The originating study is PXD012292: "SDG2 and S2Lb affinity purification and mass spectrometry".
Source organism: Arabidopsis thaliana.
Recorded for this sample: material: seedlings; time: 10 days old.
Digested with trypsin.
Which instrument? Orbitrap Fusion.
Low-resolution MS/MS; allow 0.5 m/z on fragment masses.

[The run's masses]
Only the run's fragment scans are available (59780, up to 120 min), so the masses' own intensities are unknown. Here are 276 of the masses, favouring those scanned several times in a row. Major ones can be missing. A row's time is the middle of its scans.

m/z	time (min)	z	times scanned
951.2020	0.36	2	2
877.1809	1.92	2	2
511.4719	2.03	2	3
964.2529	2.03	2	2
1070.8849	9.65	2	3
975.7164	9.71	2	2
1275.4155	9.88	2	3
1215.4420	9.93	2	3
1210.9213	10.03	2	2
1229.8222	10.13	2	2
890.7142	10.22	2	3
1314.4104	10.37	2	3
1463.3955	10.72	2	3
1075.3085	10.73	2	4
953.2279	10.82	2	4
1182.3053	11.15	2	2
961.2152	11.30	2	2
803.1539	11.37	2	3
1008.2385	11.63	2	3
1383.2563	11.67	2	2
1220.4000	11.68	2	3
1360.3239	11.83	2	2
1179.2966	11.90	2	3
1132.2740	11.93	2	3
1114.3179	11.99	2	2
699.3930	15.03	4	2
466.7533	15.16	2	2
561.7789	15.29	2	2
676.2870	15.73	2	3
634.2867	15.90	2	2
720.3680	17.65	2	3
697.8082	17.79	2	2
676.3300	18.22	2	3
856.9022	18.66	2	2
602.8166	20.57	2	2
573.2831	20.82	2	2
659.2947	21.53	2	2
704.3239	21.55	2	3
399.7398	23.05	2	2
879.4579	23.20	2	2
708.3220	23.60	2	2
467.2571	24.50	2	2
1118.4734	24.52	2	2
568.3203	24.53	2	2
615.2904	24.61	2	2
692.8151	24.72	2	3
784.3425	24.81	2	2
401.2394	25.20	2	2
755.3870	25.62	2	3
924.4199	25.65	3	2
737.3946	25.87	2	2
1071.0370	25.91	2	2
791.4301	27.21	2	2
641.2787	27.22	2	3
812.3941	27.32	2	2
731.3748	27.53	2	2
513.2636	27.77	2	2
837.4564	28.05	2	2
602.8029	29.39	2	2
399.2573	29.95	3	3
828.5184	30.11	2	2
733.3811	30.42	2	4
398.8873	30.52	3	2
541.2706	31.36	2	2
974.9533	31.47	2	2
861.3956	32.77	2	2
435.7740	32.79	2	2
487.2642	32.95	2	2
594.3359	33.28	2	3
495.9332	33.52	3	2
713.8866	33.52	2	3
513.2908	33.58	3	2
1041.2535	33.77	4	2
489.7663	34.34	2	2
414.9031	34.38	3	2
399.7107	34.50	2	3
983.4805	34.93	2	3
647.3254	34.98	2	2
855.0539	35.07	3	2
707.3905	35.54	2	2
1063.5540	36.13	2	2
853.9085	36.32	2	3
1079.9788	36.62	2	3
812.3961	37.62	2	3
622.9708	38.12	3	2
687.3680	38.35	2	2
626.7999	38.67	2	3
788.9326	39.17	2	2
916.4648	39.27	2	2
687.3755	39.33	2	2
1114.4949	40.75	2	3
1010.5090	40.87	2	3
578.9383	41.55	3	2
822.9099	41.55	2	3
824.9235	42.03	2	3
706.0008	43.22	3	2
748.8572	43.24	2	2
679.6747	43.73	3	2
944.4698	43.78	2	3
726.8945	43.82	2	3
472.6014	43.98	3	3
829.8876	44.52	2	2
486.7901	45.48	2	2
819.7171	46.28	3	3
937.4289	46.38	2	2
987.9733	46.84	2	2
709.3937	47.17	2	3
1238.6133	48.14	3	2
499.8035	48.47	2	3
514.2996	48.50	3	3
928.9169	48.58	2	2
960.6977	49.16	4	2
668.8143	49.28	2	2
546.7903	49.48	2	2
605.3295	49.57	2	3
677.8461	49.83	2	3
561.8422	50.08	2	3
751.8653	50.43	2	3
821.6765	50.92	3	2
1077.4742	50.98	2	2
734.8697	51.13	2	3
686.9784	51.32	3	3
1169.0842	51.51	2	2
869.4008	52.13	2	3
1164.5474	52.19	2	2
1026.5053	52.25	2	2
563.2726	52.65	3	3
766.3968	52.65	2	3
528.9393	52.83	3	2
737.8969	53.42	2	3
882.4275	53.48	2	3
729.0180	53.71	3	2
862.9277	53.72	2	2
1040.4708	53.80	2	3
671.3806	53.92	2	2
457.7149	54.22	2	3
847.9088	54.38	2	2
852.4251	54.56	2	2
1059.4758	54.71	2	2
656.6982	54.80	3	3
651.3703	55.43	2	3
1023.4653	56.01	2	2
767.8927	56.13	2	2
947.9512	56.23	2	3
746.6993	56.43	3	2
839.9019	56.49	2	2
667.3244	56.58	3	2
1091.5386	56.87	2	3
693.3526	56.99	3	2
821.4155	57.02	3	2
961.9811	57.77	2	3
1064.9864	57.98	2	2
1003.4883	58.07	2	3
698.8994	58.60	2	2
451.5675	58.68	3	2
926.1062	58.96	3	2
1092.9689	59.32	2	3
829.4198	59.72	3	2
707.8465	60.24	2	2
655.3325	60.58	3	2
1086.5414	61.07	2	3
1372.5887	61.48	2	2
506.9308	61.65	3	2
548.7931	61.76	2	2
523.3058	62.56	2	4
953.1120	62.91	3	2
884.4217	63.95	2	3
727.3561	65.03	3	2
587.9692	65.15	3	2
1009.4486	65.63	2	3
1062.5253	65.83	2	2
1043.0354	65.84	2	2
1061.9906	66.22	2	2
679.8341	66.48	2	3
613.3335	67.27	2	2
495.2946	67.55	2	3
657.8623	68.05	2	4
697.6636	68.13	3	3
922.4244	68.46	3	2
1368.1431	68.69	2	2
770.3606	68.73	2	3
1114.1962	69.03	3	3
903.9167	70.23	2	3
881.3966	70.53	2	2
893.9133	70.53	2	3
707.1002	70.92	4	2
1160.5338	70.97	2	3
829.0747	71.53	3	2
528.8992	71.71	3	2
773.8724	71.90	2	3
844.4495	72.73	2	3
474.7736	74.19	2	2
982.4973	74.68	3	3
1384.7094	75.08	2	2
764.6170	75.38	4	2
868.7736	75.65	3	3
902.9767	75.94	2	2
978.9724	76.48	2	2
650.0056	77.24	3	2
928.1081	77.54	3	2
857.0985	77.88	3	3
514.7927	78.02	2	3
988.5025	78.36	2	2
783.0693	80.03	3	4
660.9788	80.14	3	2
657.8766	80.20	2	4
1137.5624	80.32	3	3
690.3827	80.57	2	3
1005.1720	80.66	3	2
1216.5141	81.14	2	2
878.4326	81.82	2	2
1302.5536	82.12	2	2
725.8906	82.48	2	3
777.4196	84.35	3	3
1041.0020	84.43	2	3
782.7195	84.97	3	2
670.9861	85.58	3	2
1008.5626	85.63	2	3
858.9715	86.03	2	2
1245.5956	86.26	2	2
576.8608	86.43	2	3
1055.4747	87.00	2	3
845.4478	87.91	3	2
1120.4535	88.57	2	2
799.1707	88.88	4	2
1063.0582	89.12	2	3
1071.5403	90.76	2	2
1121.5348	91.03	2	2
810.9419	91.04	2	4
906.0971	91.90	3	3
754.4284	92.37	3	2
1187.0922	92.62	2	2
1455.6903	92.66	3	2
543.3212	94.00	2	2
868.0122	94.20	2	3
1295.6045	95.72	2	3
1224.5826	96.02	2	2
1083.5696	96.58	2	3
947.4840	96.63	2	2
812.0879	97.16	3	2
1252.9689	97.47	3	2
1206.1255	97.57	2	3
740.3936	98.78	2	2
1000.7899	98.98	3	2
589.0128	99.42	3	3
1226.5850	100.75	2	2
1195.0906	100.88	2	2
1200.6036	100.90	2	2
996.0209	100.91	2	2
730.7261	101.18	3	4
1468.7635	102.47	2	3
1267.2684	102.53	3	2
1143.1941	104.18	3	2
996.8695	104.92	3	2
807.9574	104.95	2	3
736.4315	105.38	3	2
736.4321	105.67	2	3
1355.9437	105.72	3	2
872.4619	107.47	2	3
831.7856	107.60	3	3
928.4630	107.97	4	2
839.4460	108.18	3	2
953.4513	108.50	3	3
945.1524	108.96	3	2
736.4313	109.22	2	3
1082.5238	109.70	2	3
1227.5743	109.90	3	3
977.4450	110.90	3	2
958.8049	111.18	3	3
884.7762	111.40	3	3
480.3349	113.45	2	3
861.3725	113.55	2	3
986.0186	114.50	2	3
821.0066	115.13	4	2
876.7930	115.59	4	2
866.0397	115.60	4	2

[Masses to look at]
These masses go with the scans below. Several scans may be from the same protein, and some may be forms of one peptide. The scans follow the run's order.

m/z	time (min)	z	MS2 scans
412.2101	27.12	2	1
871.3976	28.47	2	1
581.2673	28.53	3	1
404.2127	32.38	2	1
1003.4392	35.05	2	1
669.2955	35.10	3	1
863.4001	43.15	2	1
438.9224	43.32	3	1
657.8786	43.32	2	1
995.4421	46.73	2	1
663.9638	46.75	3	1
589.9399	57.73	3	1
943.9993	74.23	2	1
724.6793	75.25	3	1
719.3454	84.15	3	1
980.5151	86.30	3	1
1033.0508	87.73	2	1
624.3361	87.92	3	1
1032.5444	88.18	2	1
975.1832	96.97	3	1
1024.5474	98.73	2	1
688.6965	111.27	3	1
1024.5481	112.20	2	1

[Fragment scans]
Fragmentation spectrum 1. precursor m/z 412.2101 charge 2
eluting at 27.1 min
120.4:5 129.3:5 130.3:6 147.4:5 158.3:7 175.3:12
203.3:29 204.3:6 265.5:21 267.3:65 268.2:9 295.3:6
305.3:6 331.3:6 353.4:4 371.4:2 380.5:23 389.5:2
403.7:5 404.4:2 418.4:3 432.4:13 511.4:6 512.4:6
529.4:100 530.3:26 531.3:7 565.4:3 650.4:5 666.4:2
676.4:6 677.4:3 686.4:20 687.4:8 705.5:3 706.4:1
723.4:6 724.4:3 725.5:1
Candidate sequences:
1. M[Oxidation]FPTVGR [near certain]
From: Probable histone-arginine methyltransferase 1.3 (PRMT13, Q84W92) (or a close relative)
Interpreted peaks: 175.3 (y1+), 265.5 (y5++), 267.3 (a2+), 295.3 (b2+), 331.3 (y3+), 432.4 (y4+), 511.4 (y5-H2O+), 512.4 (y5-NH3+), 529.4 (y5+), 530.3 (y5+ 13C), 676.4 (y6+), 677.4 (y6+ 13C)

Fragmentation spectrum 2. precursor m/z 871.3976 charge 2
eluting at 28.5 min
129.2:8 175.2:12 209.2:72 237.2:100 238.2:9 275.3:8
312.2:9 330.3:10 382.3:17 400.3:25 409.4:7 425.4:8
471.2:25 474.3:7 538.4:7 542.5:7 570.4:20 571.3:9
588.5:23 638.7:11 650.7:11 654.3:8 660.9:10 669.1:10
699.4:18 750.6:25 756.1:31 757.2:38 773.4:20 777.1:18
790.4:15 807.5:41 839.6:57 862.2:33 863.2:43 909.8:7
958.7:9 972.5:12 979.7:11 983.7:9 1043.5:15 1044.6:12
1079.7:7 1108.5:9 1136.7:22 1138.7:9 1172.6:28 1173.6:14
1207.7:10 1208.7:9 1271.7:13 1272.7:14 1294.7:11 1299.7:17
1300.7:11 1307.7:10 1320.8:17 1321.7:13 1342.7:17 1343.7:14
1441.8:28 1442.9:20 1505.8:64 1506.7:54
Candidate sequences:
1. HVYAVEASEM[Oxidation]AEYAR [near certain]
From: Probable histone-arginine methyltransferase 1.3 (PRMT13, Q84W92) (or a close relative)
Interpreted peaks: 175.2 (y1+), 209.2 (a2+), 237.2 (b2+), 382.3 (b3-H2O+), 400.3 (b3+), 409.4 (y3+), 471.2 (b4+), 538.4 (y4+), 542.5 (a5+), 570.4 (b5+), 571.3 (b5+ 13C), 699.4 (b6+), 862.2 (precursor-H2O++), 972.5 (y8+), 1043.5 (y9+), 1044.6 (y9+ 13C), 1172.6 (y10+), 1173.6 (y10+ 13C), 1271.7 (y11+), 1342.7 (y12+), 1343.7 (y12+ 13C), 1505.8 (y13+), 1506.7 (y13+ 13C)

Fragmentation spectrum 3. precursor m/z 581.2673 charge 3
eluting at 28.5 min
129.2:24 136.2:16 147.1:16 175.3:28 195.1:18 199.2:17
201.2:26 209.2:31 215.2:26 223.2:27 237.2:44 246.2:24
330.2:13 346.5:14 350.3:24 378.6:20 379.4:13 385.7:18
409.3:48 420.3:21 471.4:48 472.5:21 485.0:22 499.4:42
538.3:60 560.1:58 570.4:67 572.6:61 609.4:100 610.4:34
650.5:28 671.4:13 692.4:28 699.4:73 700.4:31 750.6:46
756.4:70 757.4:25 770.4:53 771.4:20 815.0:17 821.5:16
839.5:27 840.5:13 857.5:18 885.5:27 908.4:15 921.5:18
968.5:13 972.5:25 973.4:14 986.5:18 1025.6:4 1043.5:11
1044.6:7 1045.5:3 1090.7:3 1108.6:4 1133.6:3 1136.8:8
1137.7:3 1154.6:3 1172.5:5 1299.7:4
The same neutral mass as scan 2, at another charge and at about the same time. The peaks in common include that scan's b5+, b6+, y1+, y3+, y4+, y8+, y9+ and y10+.
Candidate sequences:
1. HVYAVEASEM[Oxidation]AEYAR [near certain]
From: Probable histone-arginine methyltransferase 1.3 (PRMT13, Q84W92) (or a close relative)
Interpreted peaks: 136.2 (imm Y), 175.3 (y1+), 209.2 (a2+), 237.2 (b2+), 246.2 (y2+), 350.3 (b6++), 385.7 (b7++), 409.3 (y3+), 420.3 (b8-H2O++), 471.4 (b4+), 472.5 (b4+ 13C), 485.0 (b9-H2O++), 538.3 (y4+), 570.4 (b5+), 609.4 (y5+), 610.4 (y5+ 13C), 671.4 (a6+), 699.4 (b6+), 700.4 (b6+ 13C), 756.4 (y6+), 757.4 (y6+ 13C), 770.4 (b7+), 771.4 (b7+ 13C), 839.5 (b8-H2O+), 840.5 (b8-H2O+ 13C), 857.5 (b8+), 885.5 (y7+), 968.5 (b9-H2O+), 972.5 (y8+), 973.4 (y8+ 13C), 986.5 (b9+), 1025.6 (y9-H2O+), 1043.5 (y9+), 1044.6 (y9+ 13C), 1133.6 (b10+), 1154.6 (y10-H2O+), 1172.5 (y10+)

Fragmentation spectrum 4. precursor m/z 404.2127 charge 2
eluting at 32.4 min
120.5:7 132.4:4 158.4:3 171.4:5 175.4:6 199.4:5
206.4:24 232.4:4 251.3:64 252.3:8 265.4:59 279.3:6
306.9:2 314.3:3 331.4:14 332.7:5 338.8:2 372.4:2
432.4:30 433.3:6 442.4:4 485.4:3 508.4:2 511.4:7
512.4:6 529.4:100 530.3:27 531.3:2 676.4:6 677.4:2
Relative to scan 1, this peptide measures about 15.99 Da lighter. The peaks in common include that scan's y1+, y3+, y4+, y5+, y5++ and y6+. Shifted by that mass: scan 1's b2+ to 279.3.
Candidate sequences:
1. MFPTVGR [near certain]
From: Probable histone-arginine methyltransferase 1.3 (PRMT13, Q84W92) (or a close relative)
Interpreted peaks: 175.4 (y1+), 232.4 (y2+), 251.3 (a2+), 265.4 (y5++), 279.3 (b2+), 314.3 (y3-NH3+), 331.4 (y3+), 432.4 (y4+), 433.3 (y4+ 13C), 511.4 (y5-H2O+), 529.4 (y5+), 530.3 (y5+ 13C), 676.4 (y6+), 677.4 (y6+ 13C)

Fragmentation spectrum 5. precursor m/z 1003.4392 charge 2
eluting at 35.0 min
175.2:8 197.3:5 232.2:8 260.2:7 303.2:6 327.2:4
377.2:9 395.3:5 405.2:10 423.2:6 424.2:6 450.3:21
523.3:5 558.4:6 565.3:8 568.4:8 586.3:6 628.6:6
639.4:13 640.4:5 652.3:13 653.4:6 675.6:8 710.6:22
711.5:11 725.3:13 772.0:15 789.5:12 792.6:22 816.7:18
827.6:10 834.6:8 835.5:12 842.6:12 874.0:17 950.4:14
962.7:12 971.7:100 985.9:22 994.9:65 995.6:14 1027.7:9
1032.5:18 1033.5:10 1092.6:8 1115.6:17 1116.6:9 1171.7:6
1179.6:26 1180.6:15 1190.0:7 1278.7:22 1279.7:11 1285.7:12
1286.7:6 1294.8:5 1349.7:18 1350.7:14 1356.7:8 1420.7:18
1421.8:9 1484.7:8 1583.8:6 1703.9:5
Candidate sequences:
1. TGTYYAAVM[Oxidation]ENHSDFAGR [near certain]
From: Probable histone-arginine methyltransferase 1.3 (PRMT13, Q84W92)
Interpreted peaks: 175.2 (y1+), 232.2 (a3+ or y2+), 260.2 (b3+), 303.2 (y3+), 395.3 (a4+), 405.2 (b4-H2O+), 423.2 (b4+), 450.3 (y4+), 558.4 (a5+), 565.3 (y5+), 568.4 (b5-H2O+), 586.3 (b5+), 639.4 (b6-H2O+), 640.4 (b6-H2O+ 13C), 652.3 (y6+), 653.4 (y6+ 13C), 675.6 (y12++), 789.5 (y7+), 792.6 (y14++), 827.6 (b8+), 874.0 (y15++), 994.9 (precursor-H2O++), 1032.5 (y9+), 1033.5 (y9+ 13C), 1179.6 (y10+), 1180.6 (y10+ 13C), 1278.7 (y11+), 1279.7 (y11+ 13C), 1349.7 (y12+), 1350.7 (y12+ 13C), 1420.7 (y13+), 1421.8 (y13+ 13C), 1583.8 (y14+), 1703.9 (b15+)

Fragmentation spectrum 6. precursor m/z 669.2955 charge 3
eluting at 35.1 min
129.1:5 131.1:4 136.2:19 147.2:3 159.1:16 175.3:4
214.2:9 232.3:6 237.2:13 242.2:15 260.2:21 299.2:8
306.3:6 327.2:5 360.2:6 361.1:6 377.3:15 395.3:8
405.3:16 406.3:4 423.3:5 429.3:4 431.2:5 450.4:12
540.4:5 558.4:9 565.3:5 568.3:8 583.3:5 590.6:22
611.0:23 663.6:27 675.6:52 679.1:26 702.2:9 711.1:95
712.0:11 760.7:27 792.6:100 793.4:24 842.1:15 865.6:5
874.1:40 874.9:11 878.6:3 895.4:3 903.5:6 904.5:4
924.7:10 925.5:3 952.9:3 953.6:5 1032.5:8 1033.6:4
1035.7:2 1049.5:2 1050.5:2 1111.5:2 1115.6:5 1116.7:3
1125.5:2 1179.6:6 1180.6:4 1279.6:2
The same neutral mass as scan 5, at another charge and at about the same time. The peaks in common include scan 5's y1+, y4+, y5+, y9+, y10+, y12++, y14++ and y15++.
Candidate sequences:
1. TGTYYAAVM[Oxidation]ENHSDFAGR [near certain]
From: Probable histone-arginine methyltransferase 1.3 (PRMT13, Q84W92)
Interpreted peaks: 131.1 (a2+), 136.2 (imm Y), 159.1 (b2+), 175.3 (y1+), 214.2 (y2-H2O+), 242.2 (b3-H2O+), 260.2 (b3+), 423.3 (b4+), 450.4 (y4+), 565.3 (y5+), 568.3 (b5-H2O+), 590.6 (y10++), 663.6 (precursor-H2O+++), 675.6 (y12++), 711.1 (y13++), 792.6 (y14++), 874.1 (y15++), 903.5 (y8+), 904.5 (y8+ 13C), 924.7 (y16++), 952.9 (y17++), 1032.5 (y9+), 1033.6 (y9+ 13C), 1179.6 (y10+), 1180.6 (y10+ 13C)

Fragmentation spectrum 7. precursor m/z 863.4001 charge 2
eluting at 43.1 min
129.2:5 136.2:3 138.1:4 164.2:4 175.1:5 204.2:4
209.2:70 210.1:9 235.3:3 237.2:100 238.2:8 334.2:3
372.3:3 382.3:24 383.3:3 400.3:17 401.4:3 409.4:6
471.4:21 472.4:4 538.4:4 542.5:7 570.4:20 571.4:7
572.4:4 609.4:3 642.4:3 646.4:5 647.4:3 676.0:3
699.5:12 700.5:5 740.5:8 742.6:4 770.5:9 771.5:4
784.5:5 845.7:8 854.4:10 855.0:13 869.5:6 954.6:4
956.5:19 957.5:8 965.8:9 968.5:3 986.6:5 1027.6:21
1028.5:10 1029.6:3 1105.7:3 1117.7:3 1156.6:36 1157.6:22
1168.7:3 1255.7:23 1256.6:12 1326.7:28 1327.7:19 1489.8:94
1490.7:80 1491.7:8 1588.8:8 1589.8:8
Relative to scan 3, this peptide measures about 15.99 Da lighter. Shared peaks include scan 3's b5+, b6+, b7+, b9+, y1+, y3+, y4+ and y5+. Shifted by that mass: that scan's b10+ to 1117.7, y6+ to 740.5, y7+ to 869.5, y8+ to 956.5, y9+ to 1027.6.
Candidate sequences:
1. HVYAVEASEMAEYAR [near certain]
From: Probable histone-arginine methyltransferase 1.3 (PRMT13, Q84W92) (or a close relative)
Interpreted peaks: 136.2 (imm Y), 175.1 (y1+), 209.2 (a2+), 237.2 (b2+), 372.3 (a3+), 382.3 (b3-H2O+), 400.3 (b3+), 401.4 (b3+ 13C), 409.4 (y3+), 471.4 (b4+), 472.4 (b4+ 13C), 538.4 (y4+), 542.5 (a5+), 570.4 (b5+), 571.4 (b5+ 13C), 609.4 (y5+), 699.5 (b6+), 700.5 (b6+ 13C), 740.5 (y6+), 770.5 (b7+), 771.5 (b7+ 13C), 854.4 (precursor-H2O++), 869.5 (y7+), 956.5 (y8+), 957.5 (y8+ 13C), 968.5 (b9-H2O+), 986.6 (b9+), 1027.6 (y9+), 1028.5 (y9+ 13C), 1117.7 (b10+), 1156.6 (y10+), 1157.6 (y10+ 13C), 1255.7 (y11+), 1256.6 (y11+ 13C), 1326.7 (y12+), 1327.7 (y12+ 13C), 1489.8 (y13+), 1490.7 (y13+ 13C), 1588.8 (y14+), 1589.8 (y14+ 13C)

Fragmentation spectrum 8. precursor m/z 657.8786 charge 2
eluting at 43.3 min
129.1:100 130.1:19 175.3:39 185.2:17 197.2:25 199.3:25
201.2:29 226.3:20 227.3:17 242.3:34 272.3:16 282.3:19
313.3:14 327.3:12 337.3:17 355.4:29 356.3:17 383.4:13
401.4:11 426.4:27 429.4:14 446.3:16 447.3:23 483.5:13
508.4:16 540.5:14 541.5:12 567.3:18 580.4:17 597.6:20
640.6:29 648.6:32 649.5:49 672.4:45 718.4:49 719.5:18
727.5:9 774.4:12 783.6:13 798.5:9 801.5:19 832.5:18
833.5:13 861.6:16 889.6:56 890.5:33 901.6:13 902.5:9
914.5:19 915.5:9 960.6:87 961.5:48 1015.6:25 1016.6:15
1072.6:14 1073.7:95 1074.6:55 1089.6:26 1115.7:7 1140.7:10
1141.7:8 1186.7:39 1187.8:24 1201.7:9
Candidate sequences:
1. KLIAGNPLFADR [near certain]
From: Probable histone-arginine methyltransferase 1.3 (PRMT13, Q84W92)
Interpreted peaks: 175.3 (y1+), 242.3 (b2+), 327.3 (a3+), 337.3 (b3-H2O+), 355.4 (b3+), 426.4 (b4+), 483.5 (b5+), 508.4 (y4+), 580.4 (b6-NH3+), 597.6 (b6+), 648.6 (precursor-H2O++), 718.4 (y6+), 719.5 (y6+ 13C), 832.5 (y7+), 889.6 (y8+), 890.5 (y8+ 13C), 960.6 (y9+), 961.5 (y9+ 13C), 1073.7 (y10+), 1074.6 (y10+ 13C), 1140.7 (b11+), 1141.7 (b11+ 13C), 1186.7 (y11+), 1187.8 (y11+ 13C)

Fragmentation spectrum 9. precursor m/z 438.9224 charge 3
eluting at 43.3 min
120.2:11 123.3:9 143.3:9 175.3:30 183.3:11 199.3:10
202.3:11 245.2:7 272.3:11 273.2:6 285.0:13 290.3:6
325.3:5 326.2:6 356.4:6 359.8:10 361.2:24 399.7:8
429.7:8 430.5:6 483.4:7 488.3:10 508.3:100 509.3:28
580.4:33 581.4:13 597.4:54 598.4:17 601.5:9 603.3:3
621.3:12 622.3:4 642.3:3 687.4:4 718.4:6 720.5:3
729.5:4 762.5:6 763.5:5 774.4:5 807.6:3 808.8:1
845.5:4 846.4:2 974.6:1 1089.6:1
The same neutral mass as scan 8, at another charge and at about the same time. The peaks in common include scan 8's b5+, b6+, y1+, y4+ and y6+.
Candidate sequences:
1. KLIAGNPLFADR [near certain]
From: Probable histone-arginine methyltransferase 1.3 (PRMT13, Q84W92)
Interpreted peaks: 120.2 (imm F), 175.3 (y1+), 272.3 (y2-H2O+), 359.8 (y6++), 361.2 (y3+), 483.4 (b5+), 508.3 (y4+), 509.3 (y4+ 13C), 597.4 (b6+), 598.4 (b6+ 13C), 603.3 (y5-H2O+), 621.3 (y5+), 622.3 (y5+ 13C), 718.4 (y6+), 807.6 (b8+), 808.8 (b8+ 13C)

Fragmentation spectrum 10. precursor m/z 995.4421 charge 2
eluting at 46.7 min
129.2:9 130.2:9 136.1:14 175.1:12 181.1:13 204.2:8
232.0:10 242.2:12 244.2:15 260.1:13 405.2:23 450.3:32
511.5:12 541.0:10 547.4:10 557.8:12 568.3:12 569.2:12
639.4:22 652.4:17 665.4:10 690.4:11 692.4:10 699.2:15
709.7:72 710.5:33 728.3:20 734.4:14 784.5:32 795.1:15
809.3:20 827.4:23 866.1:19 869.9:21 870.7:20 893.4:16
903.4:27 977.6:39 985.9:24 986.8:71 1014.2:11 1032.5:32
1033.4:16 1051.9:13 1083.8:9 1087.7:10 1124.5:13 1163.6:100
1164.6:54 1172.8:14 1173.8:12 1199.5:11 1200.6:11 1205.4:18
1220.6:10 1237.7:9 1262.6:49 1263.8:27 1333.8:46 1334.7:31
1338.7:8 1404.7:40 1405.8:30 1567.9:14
Compared with scan 5, the neutral mass is about 15.99 Da lighter. Shared peaks include scan 5's b3+, b8+, y1+, y4+, y6+ and y9+. Shifted by that mass: scan 5's y10+ to 1163.6, y11+ to 1262.6, y12+ to 1333.8, y13+ to 1404.7, y14+ to 1567.9.
Candidate sequences:
1. TGTYYAAVMENHSDFAGR [near certain]
From: Probable histone-arginine methyltransferase 1.3 (PRMT13, Q84W92)
Interpreted peaks: 136.1 (imm Y), 175.1 (y1+), 242.2 (b3-H2O+), 260.1 (b3+), 405.2 (b4-H2O+), 450.3 (y4+), 547.4 (y5-H2O+), 568.3 (b5-H2O+), 639.4 (b6-H2O+), 652.4 (y6+), 728.3 (b7+), 784.5 (y14++), 827.4 (b8+), 866.1 (y15++), 903.4 (y8+), 986.8 (precursor-H2O++), 1032.5 (y9+), 1033.4 (y9+ 13C), 1087.7 (b10+), 1163.6 (y10+), 1164.6 (y10+ 13C), 1262.6 (y11+), 1263.8 (y11+ 13C), 1333.8 (y12+), 1334.7 (y12+ 13C), 1338.7 (b12+), 1404.7 (y13+), 1405.8 (y13+ 13C), 1567.9 (y14+)

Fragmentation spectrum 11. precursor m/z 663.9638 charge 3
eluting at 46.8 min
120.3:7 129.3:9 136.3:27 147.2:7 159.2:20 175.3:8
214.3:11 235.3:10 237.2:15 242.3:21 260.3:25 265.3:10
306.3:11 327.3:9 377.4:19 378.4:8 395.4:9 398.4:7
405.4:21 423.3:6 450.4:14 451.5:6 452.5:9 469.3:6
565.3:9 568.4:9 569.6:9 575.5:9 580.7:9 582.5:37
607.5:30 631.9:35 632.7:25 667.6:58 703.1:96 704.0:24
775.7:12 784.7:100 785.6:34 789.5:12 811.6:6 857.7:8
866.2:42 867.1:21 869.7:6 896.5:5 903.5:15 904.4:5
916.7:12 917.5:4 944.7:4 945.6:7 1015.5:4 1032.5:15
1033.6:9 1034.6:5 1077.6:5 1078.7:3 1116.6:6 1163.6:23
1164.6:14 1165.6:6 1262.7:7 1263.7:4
Same neutral mass as scan 10, in a different charge state and at about the same time. Recurring here: that scan's y1+, y4+, y8+, y9+, y10+, y11+, y14++ and y15++.
Candidate sequences:
1. TGTYYAAVMENHSDFAGR [near certain]
From: Probable histone-arginine methyltransferase 1.3 (PRMT13, Q84W92)
Interpreted peaks: 120.3 (imm F), 136.3 (imm Y), 159.2 (b2+), 175.3 (y1+), 214.3 (y2-H2O+), 242.3 (b3-H2O+), 260.3 (b3+), 395.4 (y7++ or a4+), 423.3 (b4+), 450.4 (y4+), 452.5 (y8++), 469.3 (y13+++), 565.3 (y5+), 568.4 (b5-H2O+), 582.5 (y10++), 631.9 (y11++), 667.6 (y12++), 703.1 (y13++), 775.7 (y14-H2O++), 784.7 (y14++), 789.5 (y7+), 866.2 (y15++), 903.5 (y8+), 904.4 (y8+ 13C), 916.7 (y16++), 1015.5 (y9-NH3+), 1032.5 (y9+), 1033.6 (y9+ 13C), 1163.6 (y10+), 1164.6 (y10+ 13C), 1262.7 (y11+), 1263.7 (y11+ 13C)

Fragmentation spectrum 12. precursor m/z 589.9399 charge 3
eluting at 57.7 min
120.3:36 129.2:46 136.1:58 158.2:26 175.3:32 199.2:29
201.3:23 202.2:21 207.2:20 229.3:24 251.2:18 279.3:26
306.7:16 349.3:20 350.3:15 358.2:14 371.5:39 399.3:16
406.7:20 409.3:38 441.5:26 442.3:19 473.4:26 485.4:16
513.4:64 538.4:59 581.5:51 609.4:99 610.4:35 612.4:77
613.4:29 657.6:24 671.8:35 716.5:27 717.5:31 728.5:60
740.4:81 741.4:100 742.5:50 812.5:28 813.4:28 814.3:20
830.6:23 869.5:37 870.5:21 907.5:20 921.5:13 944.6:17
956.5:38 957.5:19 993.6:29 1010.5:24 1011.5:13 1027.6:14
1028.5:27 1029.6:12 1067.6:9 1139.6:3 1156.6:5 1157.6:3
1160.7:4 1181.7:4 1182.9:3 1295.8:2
Compared with scan 7, the neutral mass is about 42.01 Da heavier. The peaks in common include scan 7's y3+, y4+, y5+, y6+, y7+, y8+, y9+ and y10+. Moved by the same mass: scan 7's b2+ to 279.3, b4+ to 513.4, b5+ to 612.4, b6+ to 741.4, b7+ to 812.5.
Candidate sequences:
1. [Acetyl]-HVYAVEASEMAEYAR [likely]
From: Probable histone-arginine methyltransferase 1.3 (PRMT13, Q84W92) (or a close relative), if the peptide is right
Interpreted peaks: 136.1 (imm Y), 158.2 (y1-NH3+), 175.3 (y1+), 229.3 (y2-NH3+), 251.2 (a2+), 279.3 (b2+), 306.7 (b5++), 371.5 (b6++), 406.7 (b7++), 409.3 (y3+), 441.5 (b8-H2O++), 513.4 (b4+), 538.4 (y4+), 609.4 (y5+), 610.4 (y5+ 13C), 612.4 (b5+), 613.4 (b5+ 13C), 740.4 (y6+), 741.4 (b6+), 742.5 (b6+ 13C), 812.5 (b7+), 869.5 (y7+), 870.5 (y7+ 13C), 956.5 (y8+), 957.5 (y8+ 13C), 1010.5 (b9-H2O+ or y9-NH3+), 1027.6 (y9+), 1028.5 (b9+), 1029.6 (b9+ 13C), 1139.6 (y10-NH3+), 1156.6 (y10+), 1157.6 (y10+ 13C)

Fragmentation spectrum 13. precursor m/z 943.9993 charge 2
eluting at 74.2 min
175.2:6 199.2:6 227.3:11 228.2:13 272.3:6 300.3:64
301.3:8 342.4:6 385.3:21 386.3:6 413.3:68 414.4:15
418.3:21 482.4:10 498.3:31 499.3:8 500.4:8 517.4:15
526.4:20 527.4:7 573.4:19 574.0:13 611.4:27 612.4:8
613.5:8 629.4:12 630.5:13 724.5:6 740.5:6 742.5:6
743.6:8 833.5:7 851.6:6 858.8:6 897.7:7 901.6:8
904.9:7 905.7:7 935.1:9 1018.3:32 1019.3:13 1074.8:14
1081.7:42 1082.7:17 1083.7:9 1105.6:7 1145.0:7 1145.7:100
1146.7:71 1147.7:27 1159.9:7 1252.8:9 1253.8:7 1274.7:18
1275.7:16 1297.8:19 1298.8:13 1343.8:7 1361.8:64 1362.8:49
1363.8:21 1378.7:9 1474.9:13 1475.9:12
Candidate sequences:
1. ADILISEPM[Oxidation]GTLLVNER [near certain]
From: Probable histone-arginine methyltransferase 1.3 (PRMT13, Q84W92)
Interpreted peaks: 175.2 (y1+), 272.3 (a3+), 300.3 (b3+), 385.3 (a4+), 413.3 (b4+), 414.4 (b4+ 13C), 418.3 (y3+), 500.4 (y4-NH3+), 517.4 (y4+), 526.4 (b5+), 527.4 (b5+ 13C), 573.4 (y10++), 630.5 (y5+), 724.5 (b7-H2O+), 742.5 (b7+), 743.6 (y6+), 901.6 (y8+), 935.1 (precursor-H2O++), 1145.7 (y10+), 1146.7 (y10+ 13C), 1274.7 (y11+), 1275.7 (y11+ 13C), 1343.8 (y12-H2O+), 1361.8 (y12+), 1362.8 (y12+ 13C), 1474.9 (y13+), 1475.9 (y13+ 13C)

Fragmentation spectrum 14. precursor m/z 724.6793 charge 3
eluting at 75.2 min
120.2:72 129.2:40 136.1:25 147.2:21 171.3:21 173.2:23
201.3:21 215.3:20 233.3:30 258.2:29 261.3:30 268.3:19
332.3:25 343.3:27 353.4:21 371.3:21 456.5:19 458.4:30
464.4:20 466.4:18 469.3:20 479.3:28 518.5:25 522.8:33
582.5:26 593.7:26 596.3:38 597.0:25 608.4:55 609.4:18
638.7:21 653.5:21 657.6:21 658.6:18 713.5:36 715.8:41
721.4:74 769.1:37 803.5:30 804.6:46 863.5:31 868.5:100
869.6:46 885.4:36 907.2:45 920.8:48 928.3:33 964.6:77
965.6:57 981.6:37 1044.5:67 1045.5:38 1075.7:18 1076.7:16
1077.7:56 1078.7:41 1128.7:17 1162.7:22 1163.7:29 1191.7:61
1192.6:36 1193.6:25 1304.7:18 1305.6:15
Candidate sequences:
1. IHM[Oxidation]APFSDEFLFIEM[Oxidation]ANK [near certain]
From: Probable histone-arginine methyltransferase 1.3 (PRMT13, Q84W92)
Interpreted peaks: 120.2 (imm F), 129.2 (y1-H2O+), 147.2 (y1+), 233.3 (b2-H2O+), 261.3 (y2+), 332.3 (y3+), 458.4 (b8++), 469.3 (b4+), 479.3 (y4+), 522.8 (b9++), 596.3 (b10++), 608.4 (y5+), 609.4 (y5+ 13C), 713.5 (b6+), 721.4 (y6+), 868.5 (y7+), 869.6 (y7+ 13C), 920.8 (b15++), 964.6 (y8-NH3+), 965.6 (y8-NH3+ 13C), 981.6 (y8+), 1044.5 (b9+), 1045.5 (b9+ 13C), 1128.7 (y9+), 1191.7 (b10+), 1192.6 (b10+ 13C), 1304.7 (b11+), 1305.6 (b11+ 13C)

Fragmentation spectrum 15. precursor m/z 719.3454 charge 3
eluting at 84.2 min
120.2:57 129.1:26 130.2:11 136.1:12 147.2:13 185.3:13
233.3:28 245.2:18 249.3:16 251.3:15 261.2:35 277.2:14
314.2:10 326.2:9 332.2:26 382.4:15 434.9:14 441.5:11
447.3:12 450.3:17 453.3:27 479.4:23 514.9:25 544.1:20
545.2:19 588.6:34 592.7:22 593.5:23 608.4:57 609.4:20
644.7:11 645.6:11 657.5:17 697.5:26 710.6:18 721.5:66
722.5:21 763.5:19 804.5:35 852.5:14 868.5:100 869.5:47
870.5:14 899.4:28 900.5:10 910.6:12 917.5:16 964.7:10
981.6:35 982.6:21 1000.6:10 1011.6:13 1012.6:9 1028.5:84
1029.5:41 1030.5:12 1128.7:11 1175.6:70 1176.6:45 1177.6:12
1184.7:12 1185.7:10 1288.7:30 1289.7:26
Against scan 14, the neutral mass is about 16.00 Da lighter. Recurring here: scan 14's y2+, y3+, y4+, y5+, y6+, y7+, y8+ and y9+. Moved by the same mass, divided by the ion's charge: that scan's b4+ to 453.3, b6+ to 697.5, b8++ to 450.3, b9+ to 1028.5, b9++ to 514.9.
Candidate sequences:
1. IHMAPFSDEFLFIEM[Oxidation]ANK [near certain]
From: Probable histone-arginine methyltransferase 1.3 (PRMT13, Q84W92)
Interpreted peaks: 120.2 (imm F), 147.2 (y1+), 233.3 (b2-H2O+), 251.3 (b2+), 261.2 (y2+), 314.2 (y3-H2O+), 332.2 (y3+), 434.9 (y7++), 450.3 (b8++), 453.3 (b4+), 479.4 (y4+), 514.9 (b9++), 588.6 (b10++), 608.4 (y5+), 609.4 (y5+ 13C), 644.7 (b11++), 697.5 (b6+), 721.5 (y6+), 722.5 (y6+ 13C), 852.5 (y14++), 868.5 (y7+), 869.5 (y7+ 13C), 899.4 (b8+), 900.5 (b8+ 13C), 981.6 (y8+), 982.6 (y8+ 13C), 1028.5 (b9+), 1029.5 (b9+ 13C), 1128.7 (y9+), 1175.6 (b10+), 1176.6 (b10+ 13C), 1288.7 (b11+), 1289.7 (b11+ 13C)

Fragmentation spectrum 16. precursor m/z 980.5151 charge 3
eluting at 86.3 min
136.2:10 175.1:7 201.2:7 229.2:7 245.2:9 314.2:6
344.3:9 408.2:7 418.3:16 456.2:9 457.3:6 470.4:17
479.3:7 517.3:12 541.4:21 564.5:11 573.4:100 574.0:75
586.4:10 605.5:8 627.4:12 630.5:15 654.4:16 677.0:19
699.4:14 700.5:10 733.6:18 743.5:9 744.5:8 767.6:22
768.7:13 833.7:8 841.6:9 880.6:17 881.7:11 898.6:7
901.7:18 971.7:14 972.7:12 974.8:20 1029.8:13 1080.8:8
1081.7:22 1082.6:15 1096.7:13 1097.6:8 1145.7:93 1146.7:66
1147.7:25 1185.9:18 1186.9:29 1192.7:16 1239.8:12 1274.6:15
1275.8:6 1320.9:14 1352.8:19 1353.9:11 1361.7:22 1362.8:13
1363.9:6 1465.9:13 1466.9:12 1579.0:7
Relative to scan 13, the neutral mass is about 1052.54 Da heavier. Shared peaks include scan 13's y4+, y5+, y6+, y8+, y10+, y10++, y11+ and y12+. Shifted by that mass: scan 13's b3+ to 1352.8 (b12+ here), b4+ to 1465.9 (b13+ here), b5+ to 1579.0 (b14+ here).
Candidate sequences:
1. VEDIELPEKADILISEPM[Oxidation]GTLLVNER [near certain]
From: Probable histone-arginine methyltransferase 1.3 (PRMT13, Q84W92)
Interpreted peaks: 175.1 (y1+), 201.2 (a2+), 229.2 (b2+), 344.3 (b3+), 418.3 (y3+), 517.3 (y4+), 573.4 (y10++), 586.4 (b5+), 630.5 (y5+), 677.0 (b12++), 699.4 (b6+), 733.6 (b13++), 743.5 (y6+), 833.7 (b15++), 901.7 (y8+), 974.8 (precursor-H2O+++), 1096.7 (a10+), 1145.7 (y10+), 1146.7 (y10+ 13C), 1239.8 (b11+), 1274.6 (y11+), 1275.8 (y11+ 13C), 1352.8 (b12+), 1353.9 (b12+ 13C), 1361.7 (y12+), 1362.8 (y12+ 13C), 1465.9 (b13+), 1466.9 (b13+ 13C), 1579.0 (b14+)

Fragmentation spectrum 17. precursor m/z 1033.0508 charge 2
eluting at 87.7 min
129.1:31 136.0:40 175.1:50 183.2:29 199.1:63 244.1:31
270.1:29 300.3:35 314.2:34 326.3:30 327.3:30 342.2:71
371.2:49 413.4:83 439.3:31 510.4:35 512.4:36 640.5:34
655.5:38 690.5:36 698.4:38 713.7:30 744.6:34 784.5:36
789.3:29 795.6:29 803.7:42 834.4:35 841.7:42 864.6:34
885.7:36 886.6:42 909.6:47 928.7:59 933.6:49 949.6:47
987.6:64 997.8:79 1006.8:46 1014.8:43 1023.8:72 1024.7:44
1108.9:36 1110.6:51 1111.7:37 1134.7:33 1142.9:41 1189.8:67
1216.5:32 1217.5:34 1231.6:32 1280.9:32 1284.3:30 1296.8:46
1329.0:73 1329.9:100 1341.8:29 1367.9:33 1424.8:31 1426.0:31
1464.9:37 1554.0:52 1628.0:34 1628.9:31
Candidate sequences:
1. VVVDVGAGSGILSM[Oxidation]FAAQAGAK isolated at M+1 [likely]
From: Probable histone-arginine methyltransferase 1.3 (PRMT13, Q84W92), if the peptide is right
Interpreted peaks: 199.1 (b2+), 270.1 (a3+), 413.4 (b4+), 512.4 (b5+), 640.5 (b7+), 784.5 (b9+), 841.7 (b10+), 933.6 (y20++), 997.8 (y10+), 1023.8 (precursor-H2O++), 1110.6 (y11+), 1111.7 (y11+ 13C), 1280.9 (y13+), 1367.9 (y14+), 1424.8 (y15+)

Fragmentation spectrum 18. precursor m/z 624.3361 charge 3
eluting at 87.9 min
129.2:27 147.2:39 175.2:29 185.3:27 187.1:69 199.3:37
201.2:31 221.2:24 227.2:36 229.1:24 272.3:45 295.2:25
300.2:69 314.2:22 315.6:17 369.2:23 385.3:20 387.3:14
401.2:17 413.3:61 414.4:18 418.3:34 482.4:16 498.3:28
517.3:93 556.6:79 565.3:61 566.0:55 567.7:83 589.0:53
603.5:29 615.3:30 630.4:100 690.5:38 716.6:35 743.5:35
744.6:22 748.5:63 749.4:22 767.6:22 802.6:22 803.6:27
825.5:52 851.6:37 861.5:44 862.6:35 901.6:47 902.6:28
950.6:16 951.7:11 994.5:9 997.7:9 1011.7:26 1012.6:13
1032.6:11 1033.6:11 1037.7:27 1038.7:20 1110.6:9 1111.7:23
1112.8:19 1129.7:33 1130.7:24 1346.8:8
Compared with scan 13, the neutral mass is about 16.00 Da lighter. Shared peaks include that scan's b3+, b4+, y1+, y3+, y4+, y5+, y6+ and y8+. Shifted by that mass: that scan's y10+ to 1129.7.
Candidate sequences:
1. ADILISEPMGTLLVNER [near certain]
From: Probable histone-arginine methyltransferase 1.3 (PRMT13, Q84W92)
Interpreted peaks: 175.2 (y1+), 187.1 (b2+), 272.3 (a3+), 300.2 (b3+), 385.3 (a4+), 401.2 (y3-NH3+), 413.3 (b4+), 414.4 (b4+ 13C), 418.3 (y3+), 517.3 (y4+), 630.4 (y5+), 743.5 (y6+), 901.6 (y8+), 902.6 (y8+ 13C), 1032.6 (y9+), 1110.6 (b11-H2O+), 1111.7 (y10-H2O+), 1112.8 (y10-H2O+ 13C), 1129.7 (y10+), 1130.7 (y10+ 13C)

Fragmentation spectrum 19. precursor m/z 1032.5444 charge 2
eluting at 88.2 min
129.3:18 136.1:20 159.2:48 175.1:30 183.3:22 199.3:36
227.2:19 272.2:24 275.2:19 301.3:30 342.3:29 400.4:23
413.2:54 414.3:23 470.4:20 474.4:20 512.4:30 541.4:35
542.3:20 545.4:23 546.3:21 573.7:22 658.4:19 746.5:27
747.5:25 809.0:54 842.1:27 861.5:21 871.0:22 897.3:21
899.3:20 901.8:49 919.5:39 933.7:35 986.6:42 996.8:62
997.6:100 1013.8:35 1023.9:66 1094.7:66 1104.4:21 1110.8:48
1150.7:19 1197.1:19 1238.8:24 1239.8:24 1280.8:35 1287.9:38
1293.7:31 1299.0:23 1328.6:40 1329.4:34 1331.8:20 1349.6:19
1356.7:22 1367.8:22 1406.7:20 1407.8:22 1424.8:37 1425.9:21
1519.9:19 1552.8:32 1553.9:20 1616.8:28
Candidate sequences:
1. VVVDVGAGSGILSM[Oxidation]FAAQAGAK [near certain]
From: Probable histone-arginine methyltransferase 1.3 (PRMT13, Q84W92)
Interpreted peaks: 129.3 (y1-H2O+), 199.3 (b2+), 275.2 (y3+), 413.2 (b4+), 474.4 (y5+), 512.4 (b5+), 545.4 (y6+), 746.5 (y8-NH3+), 933.7 (y20++), 997.6 (y10+), 1023.9 (precursor-H2O++), 1110.8 (y11+), 1280.8 (y13+), 1367.8 (y14+), 1407.8 (y15-NH3+), 1424.8 (y15+), 1425.9 (y15+ 13C), 1519.9 (b16+), 1552.8 (y17+), 1553.9 (y17+ 13C)

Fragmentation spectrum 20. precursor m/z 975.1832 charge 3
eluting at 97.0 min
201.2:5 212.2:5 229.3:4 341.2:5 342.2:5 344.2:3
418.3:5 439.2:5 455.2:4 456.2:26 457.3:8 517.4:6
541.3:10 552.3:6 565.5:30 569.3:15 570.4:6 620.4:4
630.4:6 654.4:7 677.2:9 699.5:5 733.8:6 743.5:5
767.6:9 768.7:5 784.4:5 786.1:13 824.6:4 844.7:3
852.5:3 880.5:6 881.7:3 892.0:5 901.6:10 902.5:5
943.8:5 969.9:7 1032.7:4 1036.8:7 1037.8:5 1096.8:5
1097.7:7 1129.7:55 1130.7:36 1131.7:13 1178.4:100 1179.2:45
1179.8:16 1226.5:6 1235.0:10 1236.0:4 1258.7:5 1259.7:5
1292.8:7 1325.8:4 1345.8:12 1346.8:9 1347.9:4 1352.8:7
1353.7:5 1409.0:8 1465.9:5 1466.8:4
Against scan 16, the neutral mass is about 16.00 Da lighter. Shared peaks include scan 16's b12+, b12++, b13+, y3+, y4+, y5+, y6+ and y8+. Shifted by that mass, divided by the ion's charge: scan 16's y10+ to 1129.7, y10++ to 565.5, y11+ to 1258.7, y12+ to 1345.8.
Candidate sequences:
1. VEDIELPEKADILISEPMGTLLVNER [near certain]
From: Probable histone-arginine methyltransferase 1.3 (PRMT13, Q84W92)
Interpreted peaks: 201.2 (a2+), 229.3 (b2+), 344.2 (b3+), 418.3 (y3+), 457.3 (b4+), 517.4 (y4+), 565.5 (y10++), 569.3 (b5-NH3+), 570.4 (b5-NH3+ 13C), 620.4 (b11++), 630.4 (y5+), 677.2 (b12++), 699.5 (b6+), 743.5 (y6+), 824.6 (b15-H2O++), 844.7 (y7+), 901.6 (y8+), 902.5 (y8+ 13C), 1032.7 (y9+), 1129.7 (y10+), 1130.7 (y10+ 13C), 1258.7 (y11+), 1259.7 (y11+ 13C), 1345.8 (y12+), 1346.8 (y12+ 13C), 1352.8 (b12+), 1353.7 (b12+ 13C), 1465.9 (b13+), 1466.8 (b13+ 13C)

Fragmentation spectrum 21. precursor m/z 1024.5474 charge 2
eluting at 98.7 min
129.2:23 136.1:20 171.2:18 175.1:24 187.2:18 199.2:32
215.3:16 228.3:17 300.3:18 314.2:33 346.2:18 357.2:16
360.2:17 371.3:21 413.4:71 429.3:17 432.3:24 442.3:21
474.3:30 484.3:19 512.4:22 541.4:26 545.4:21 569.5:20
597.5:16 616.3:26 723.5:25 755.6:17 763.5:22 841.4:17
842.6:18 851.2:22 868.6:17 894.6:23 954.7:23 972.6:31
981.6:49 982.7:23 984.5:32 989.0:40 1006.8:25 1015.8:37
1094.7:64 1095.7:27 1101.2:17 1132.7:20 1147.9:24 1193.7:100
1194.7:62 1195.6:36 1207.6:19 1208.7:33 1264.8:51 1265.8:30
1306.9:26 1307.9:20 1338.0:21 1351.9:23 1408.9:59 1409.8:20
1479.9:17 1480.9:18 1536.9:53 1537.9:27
Against scan 19, the neutral mass is about 15.99 Da lighter. Recurring here: scan 19's b2+, b4+, b5+, y5+ and y6+. Shifted by that mass: scan 19's y10+ to 981.6, y11+ to 1094.7, y13+ to 1264.8, y14+ to 1351.9, y15+ to 1408.9.
Candidate sequences:
1. VVVDVGAGSGILSMFAAQAGAK [near certain]
From: Probable histone-arginine methyltransferase 1.3 (PRMT13, Q84W92)
Interpreted peaks: 129.2 (y1-H2O+), 171.2 (a2+), 199.2 (b2+), 413.4 (b4+), 474.3 (y5+), 484.3 (a5+), 512.4 (b5+), 541.4 (a6+), 545.4 (y6+), 569.5 (b6+), 616.3 (y7+), 763.5 (y8+), 841.4 (b10+), 894.6 (y9+), 954.7 (b11+), 981.6 (y10+), 982.7 (y10+ 13C), 1015.8 (precursor-H2O++), 1094.7 (y11+), 1095.7 (y11+ 13C), 1207.6 (y12+), 1264.8 (y13+), 1265.8 (y13+ 13C), 1351.9 (y14+), 1408.9 (y15+), 1409.8 (y15+ 13C), 1479.9 (y16+), 1480.9 (y16+ 13C), 1536.9 (y17+), 1537.9 (y17+ 13C)

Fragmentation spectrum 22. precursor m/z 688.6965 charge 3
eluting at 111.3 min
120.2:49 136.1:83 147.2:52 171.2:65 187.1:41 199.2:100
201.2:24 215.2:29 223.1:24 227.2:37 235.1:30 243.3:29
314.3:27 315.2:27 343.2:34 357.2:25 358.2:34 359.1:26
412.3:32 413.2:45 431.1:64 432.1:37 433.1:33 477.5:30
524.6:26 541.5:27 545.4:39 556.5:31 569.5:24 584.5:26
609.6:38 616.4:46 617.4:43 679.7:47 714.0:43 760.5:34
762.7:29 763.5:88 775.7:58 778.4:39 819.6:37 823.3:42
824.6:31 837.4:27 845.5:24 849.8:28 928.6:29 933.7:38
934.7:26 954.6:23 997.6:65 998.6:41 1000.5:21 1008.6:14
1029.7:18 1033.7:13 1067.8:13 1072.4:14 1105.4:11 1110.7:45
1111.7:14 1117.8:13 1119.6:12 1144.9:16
Same neutral mass as scan 19, in a different charge state, but 23 min later. The peaks in common include scan 19's b2+, b4+, y6+, y10+, y11+ and y20++.
Candidate sequences:
1. VVVDVGAGSGILSM[Oxidation]FAAQAGAK [very likely]
From: Probable histone-arginine methyltransferase 1.3 (PRMT13, Q84W92)
Interpreted peaks: 120.2 (imm F), 147.2 (y1+), 171.2 (a2+), 199.2 (b2+), 201.2 (y2-NH3+), 413.2 (b4+), 545.4 (y6+), 569.5 (b6+), 616.4 (y7+), 760.5 (b16++), 763.5 (y8+), 933.7 (y20++), 954.6 (b11+), 997.6 (y10+), 998.6 (y10+ 13C), 1067.8 (b12+), 1110.7 (y11+), 1111.7 (y11+ 13C)

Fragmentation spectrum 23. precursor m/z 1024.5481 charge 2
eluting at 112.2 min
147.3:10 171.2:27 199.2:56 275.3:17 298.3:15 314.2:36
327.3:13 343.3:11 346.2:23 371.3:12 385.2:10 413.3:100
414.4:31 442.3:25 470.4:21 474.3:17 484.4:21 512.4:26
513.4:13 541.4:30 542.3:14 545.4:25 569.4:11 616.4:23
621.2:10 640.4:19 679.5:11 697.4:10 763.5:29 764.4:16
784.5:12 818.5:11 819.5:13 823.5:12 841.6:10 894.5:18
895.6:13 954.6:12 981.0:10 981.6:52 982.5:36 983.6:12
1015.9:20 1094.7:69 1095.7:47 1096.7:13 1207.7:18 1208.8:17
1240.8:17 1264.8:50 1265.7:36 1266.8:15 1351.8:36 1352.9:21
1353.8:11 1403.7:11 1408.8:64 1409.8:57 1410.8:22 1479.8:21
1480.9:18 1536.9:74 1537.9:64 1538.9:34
The same precursor as scan 21, but 13 min later. Shared peaks include scan 21's y10+, y11+, y12+, y13+, y14+, y15+, y16+ and y17+.
Candidate sequences:
1. VVVDVGAGSGILSMFAAQAGAK [near certain]
From: Probable histone-arginine methyltransferase 1.3 (PRMT13, Q84W92)
Interpreted peaks: 147.3 (y1+), 171.2 (a2+), 199.2 (b2+), 275.3 (y3+), 298.3 (b3+), 346.2 (y4+), 385.2 (a4+), 413.3 (b4+), 414.4 (b4+ 13C), 474.3 (y5+), 484.4 (a5+), 512.4 (b5+), 541.4 (a6+), 545.4 (y6+), 569.4 (b6+), 616.4 (y7+), 640.4 (b7+), 679.5 (b8-H2O+), 697.4 (b8+), 763.5 (y8+), 764.4 (y8+ 13C), 784.5 (b9+), 818.5 (y18++), 823.5 (b10-H2O+), 841.6 (b10+), 894.5 (y9+), 895.6 (y9+ 13C), 954.6 (b11+), 981.6 (y10+), 982.5 (y10+ 13C), 1015.9 (precursor-H2O++), 1094.7 (y11+), 1095.7 (y11+ 13C), 1207.7 (y12+), 1208.8 (y12+ 13C), 1264.8 (y13+), 1265.7 (y13+ 13C), 1351.8 (y14+), 1352.9 (y14+ 13C), 1408.8 (y15+), 1409.8 (y15+ 13C), 1479.8 (y16+), 1480.9 (y16+ 13C), 1536.9 (y17+), 1537.9 (y17+ 13C)

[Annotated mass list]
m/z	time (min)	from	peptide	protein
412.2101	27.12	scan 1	M[Oxidation]FPTVGR	PRMT13 (or a close relative)
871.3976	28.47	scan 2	HVYAVEASEM[Oxidation]AEYAR	PRMT13 (or a close relative)
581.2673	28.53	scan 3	HVYAVEASEM[Oxidation]AEYAR	PRMT13 (or a close relative)
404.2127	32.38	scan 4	MFPTVGR	PRMT13 (or a close relative)
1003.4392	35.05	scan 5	TGTYYAAVM[Oxidation]ENHSDFAGR	PRMT13
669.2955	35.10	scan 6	TGTYYAAVM[Oxidation]ENHSDFAGR	PRMT13
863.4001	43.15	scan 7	HVYAVEASEMAEYAR	PRMT13 (or a close relative)
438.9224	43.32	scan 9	KLIAGNPLFADR	PRMT13
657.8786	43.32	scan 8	KLIAGNPLFADR	PRMT13
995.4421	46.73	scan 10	TGTYYAAVMENHSDFAGR	PRMT13
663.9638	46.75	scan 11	TGTYYAAVMENHSDFAGR	PRMT13
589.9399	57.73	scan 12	[Acetyl]-HVYAVEASEMAEYAR (uncertain)	PRMT13 (or a close relative), if the peptide is right
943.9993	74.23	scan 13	ADILISEPM[Oxidation]GTLLVNER	PRMT13
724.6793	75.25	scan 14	IHM[Oxidation]APFSDEFLFIEM[Oxidation]ANK	PRMT13
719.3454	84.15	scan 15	IHMAPFSDEFLFIEM[Oxidation]ANK	PRMT13
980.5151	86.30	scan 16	VEDIELPEKADILISEPM[Oxidation]GTLLVNER	PRMT13
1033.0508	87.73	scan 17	VVVDVGAGSGILSM[Oxidation]FAAQAGAK isolated at M+1 (uncertain)	PRMT13, if the peptide is right
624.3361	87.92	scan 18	ADILISEPMGTLLVNER	PRMT13
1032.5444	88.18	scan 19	VVVDVGAGSGILSM[Oxidation]FAAQAGAK	PRMT13
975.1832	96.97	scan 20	VEDIELPEKADILISEPMGTLLVNER	PRMT13
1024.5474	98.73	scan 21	VVVDVGAGSGILSMFAAQAGAK	PRMT13
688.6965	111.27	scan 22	VVVDVGAGSGILSM[Oxidation]FAAQAGAK	PRMT13
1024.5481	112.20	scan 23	VVVDVGAGSGILSMFAAQAGAK	PRMT13

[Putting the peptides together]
- Scans 1, 2, 3, 4, 5, 6, 7, 8, 9, 10, 11, 13, 14, 15, 16, 18, 19, 20, 21, 22 and 23: 8 peptides of Probable histone-arginine methyltransferase 1.3 (PRMT13, Q84W92). These scans cover residues 168-234, 242-267 and 286-310 of its 535 residues. 2 of the peptides could also come from a close relative. Scans 12 and 17 may belong here too.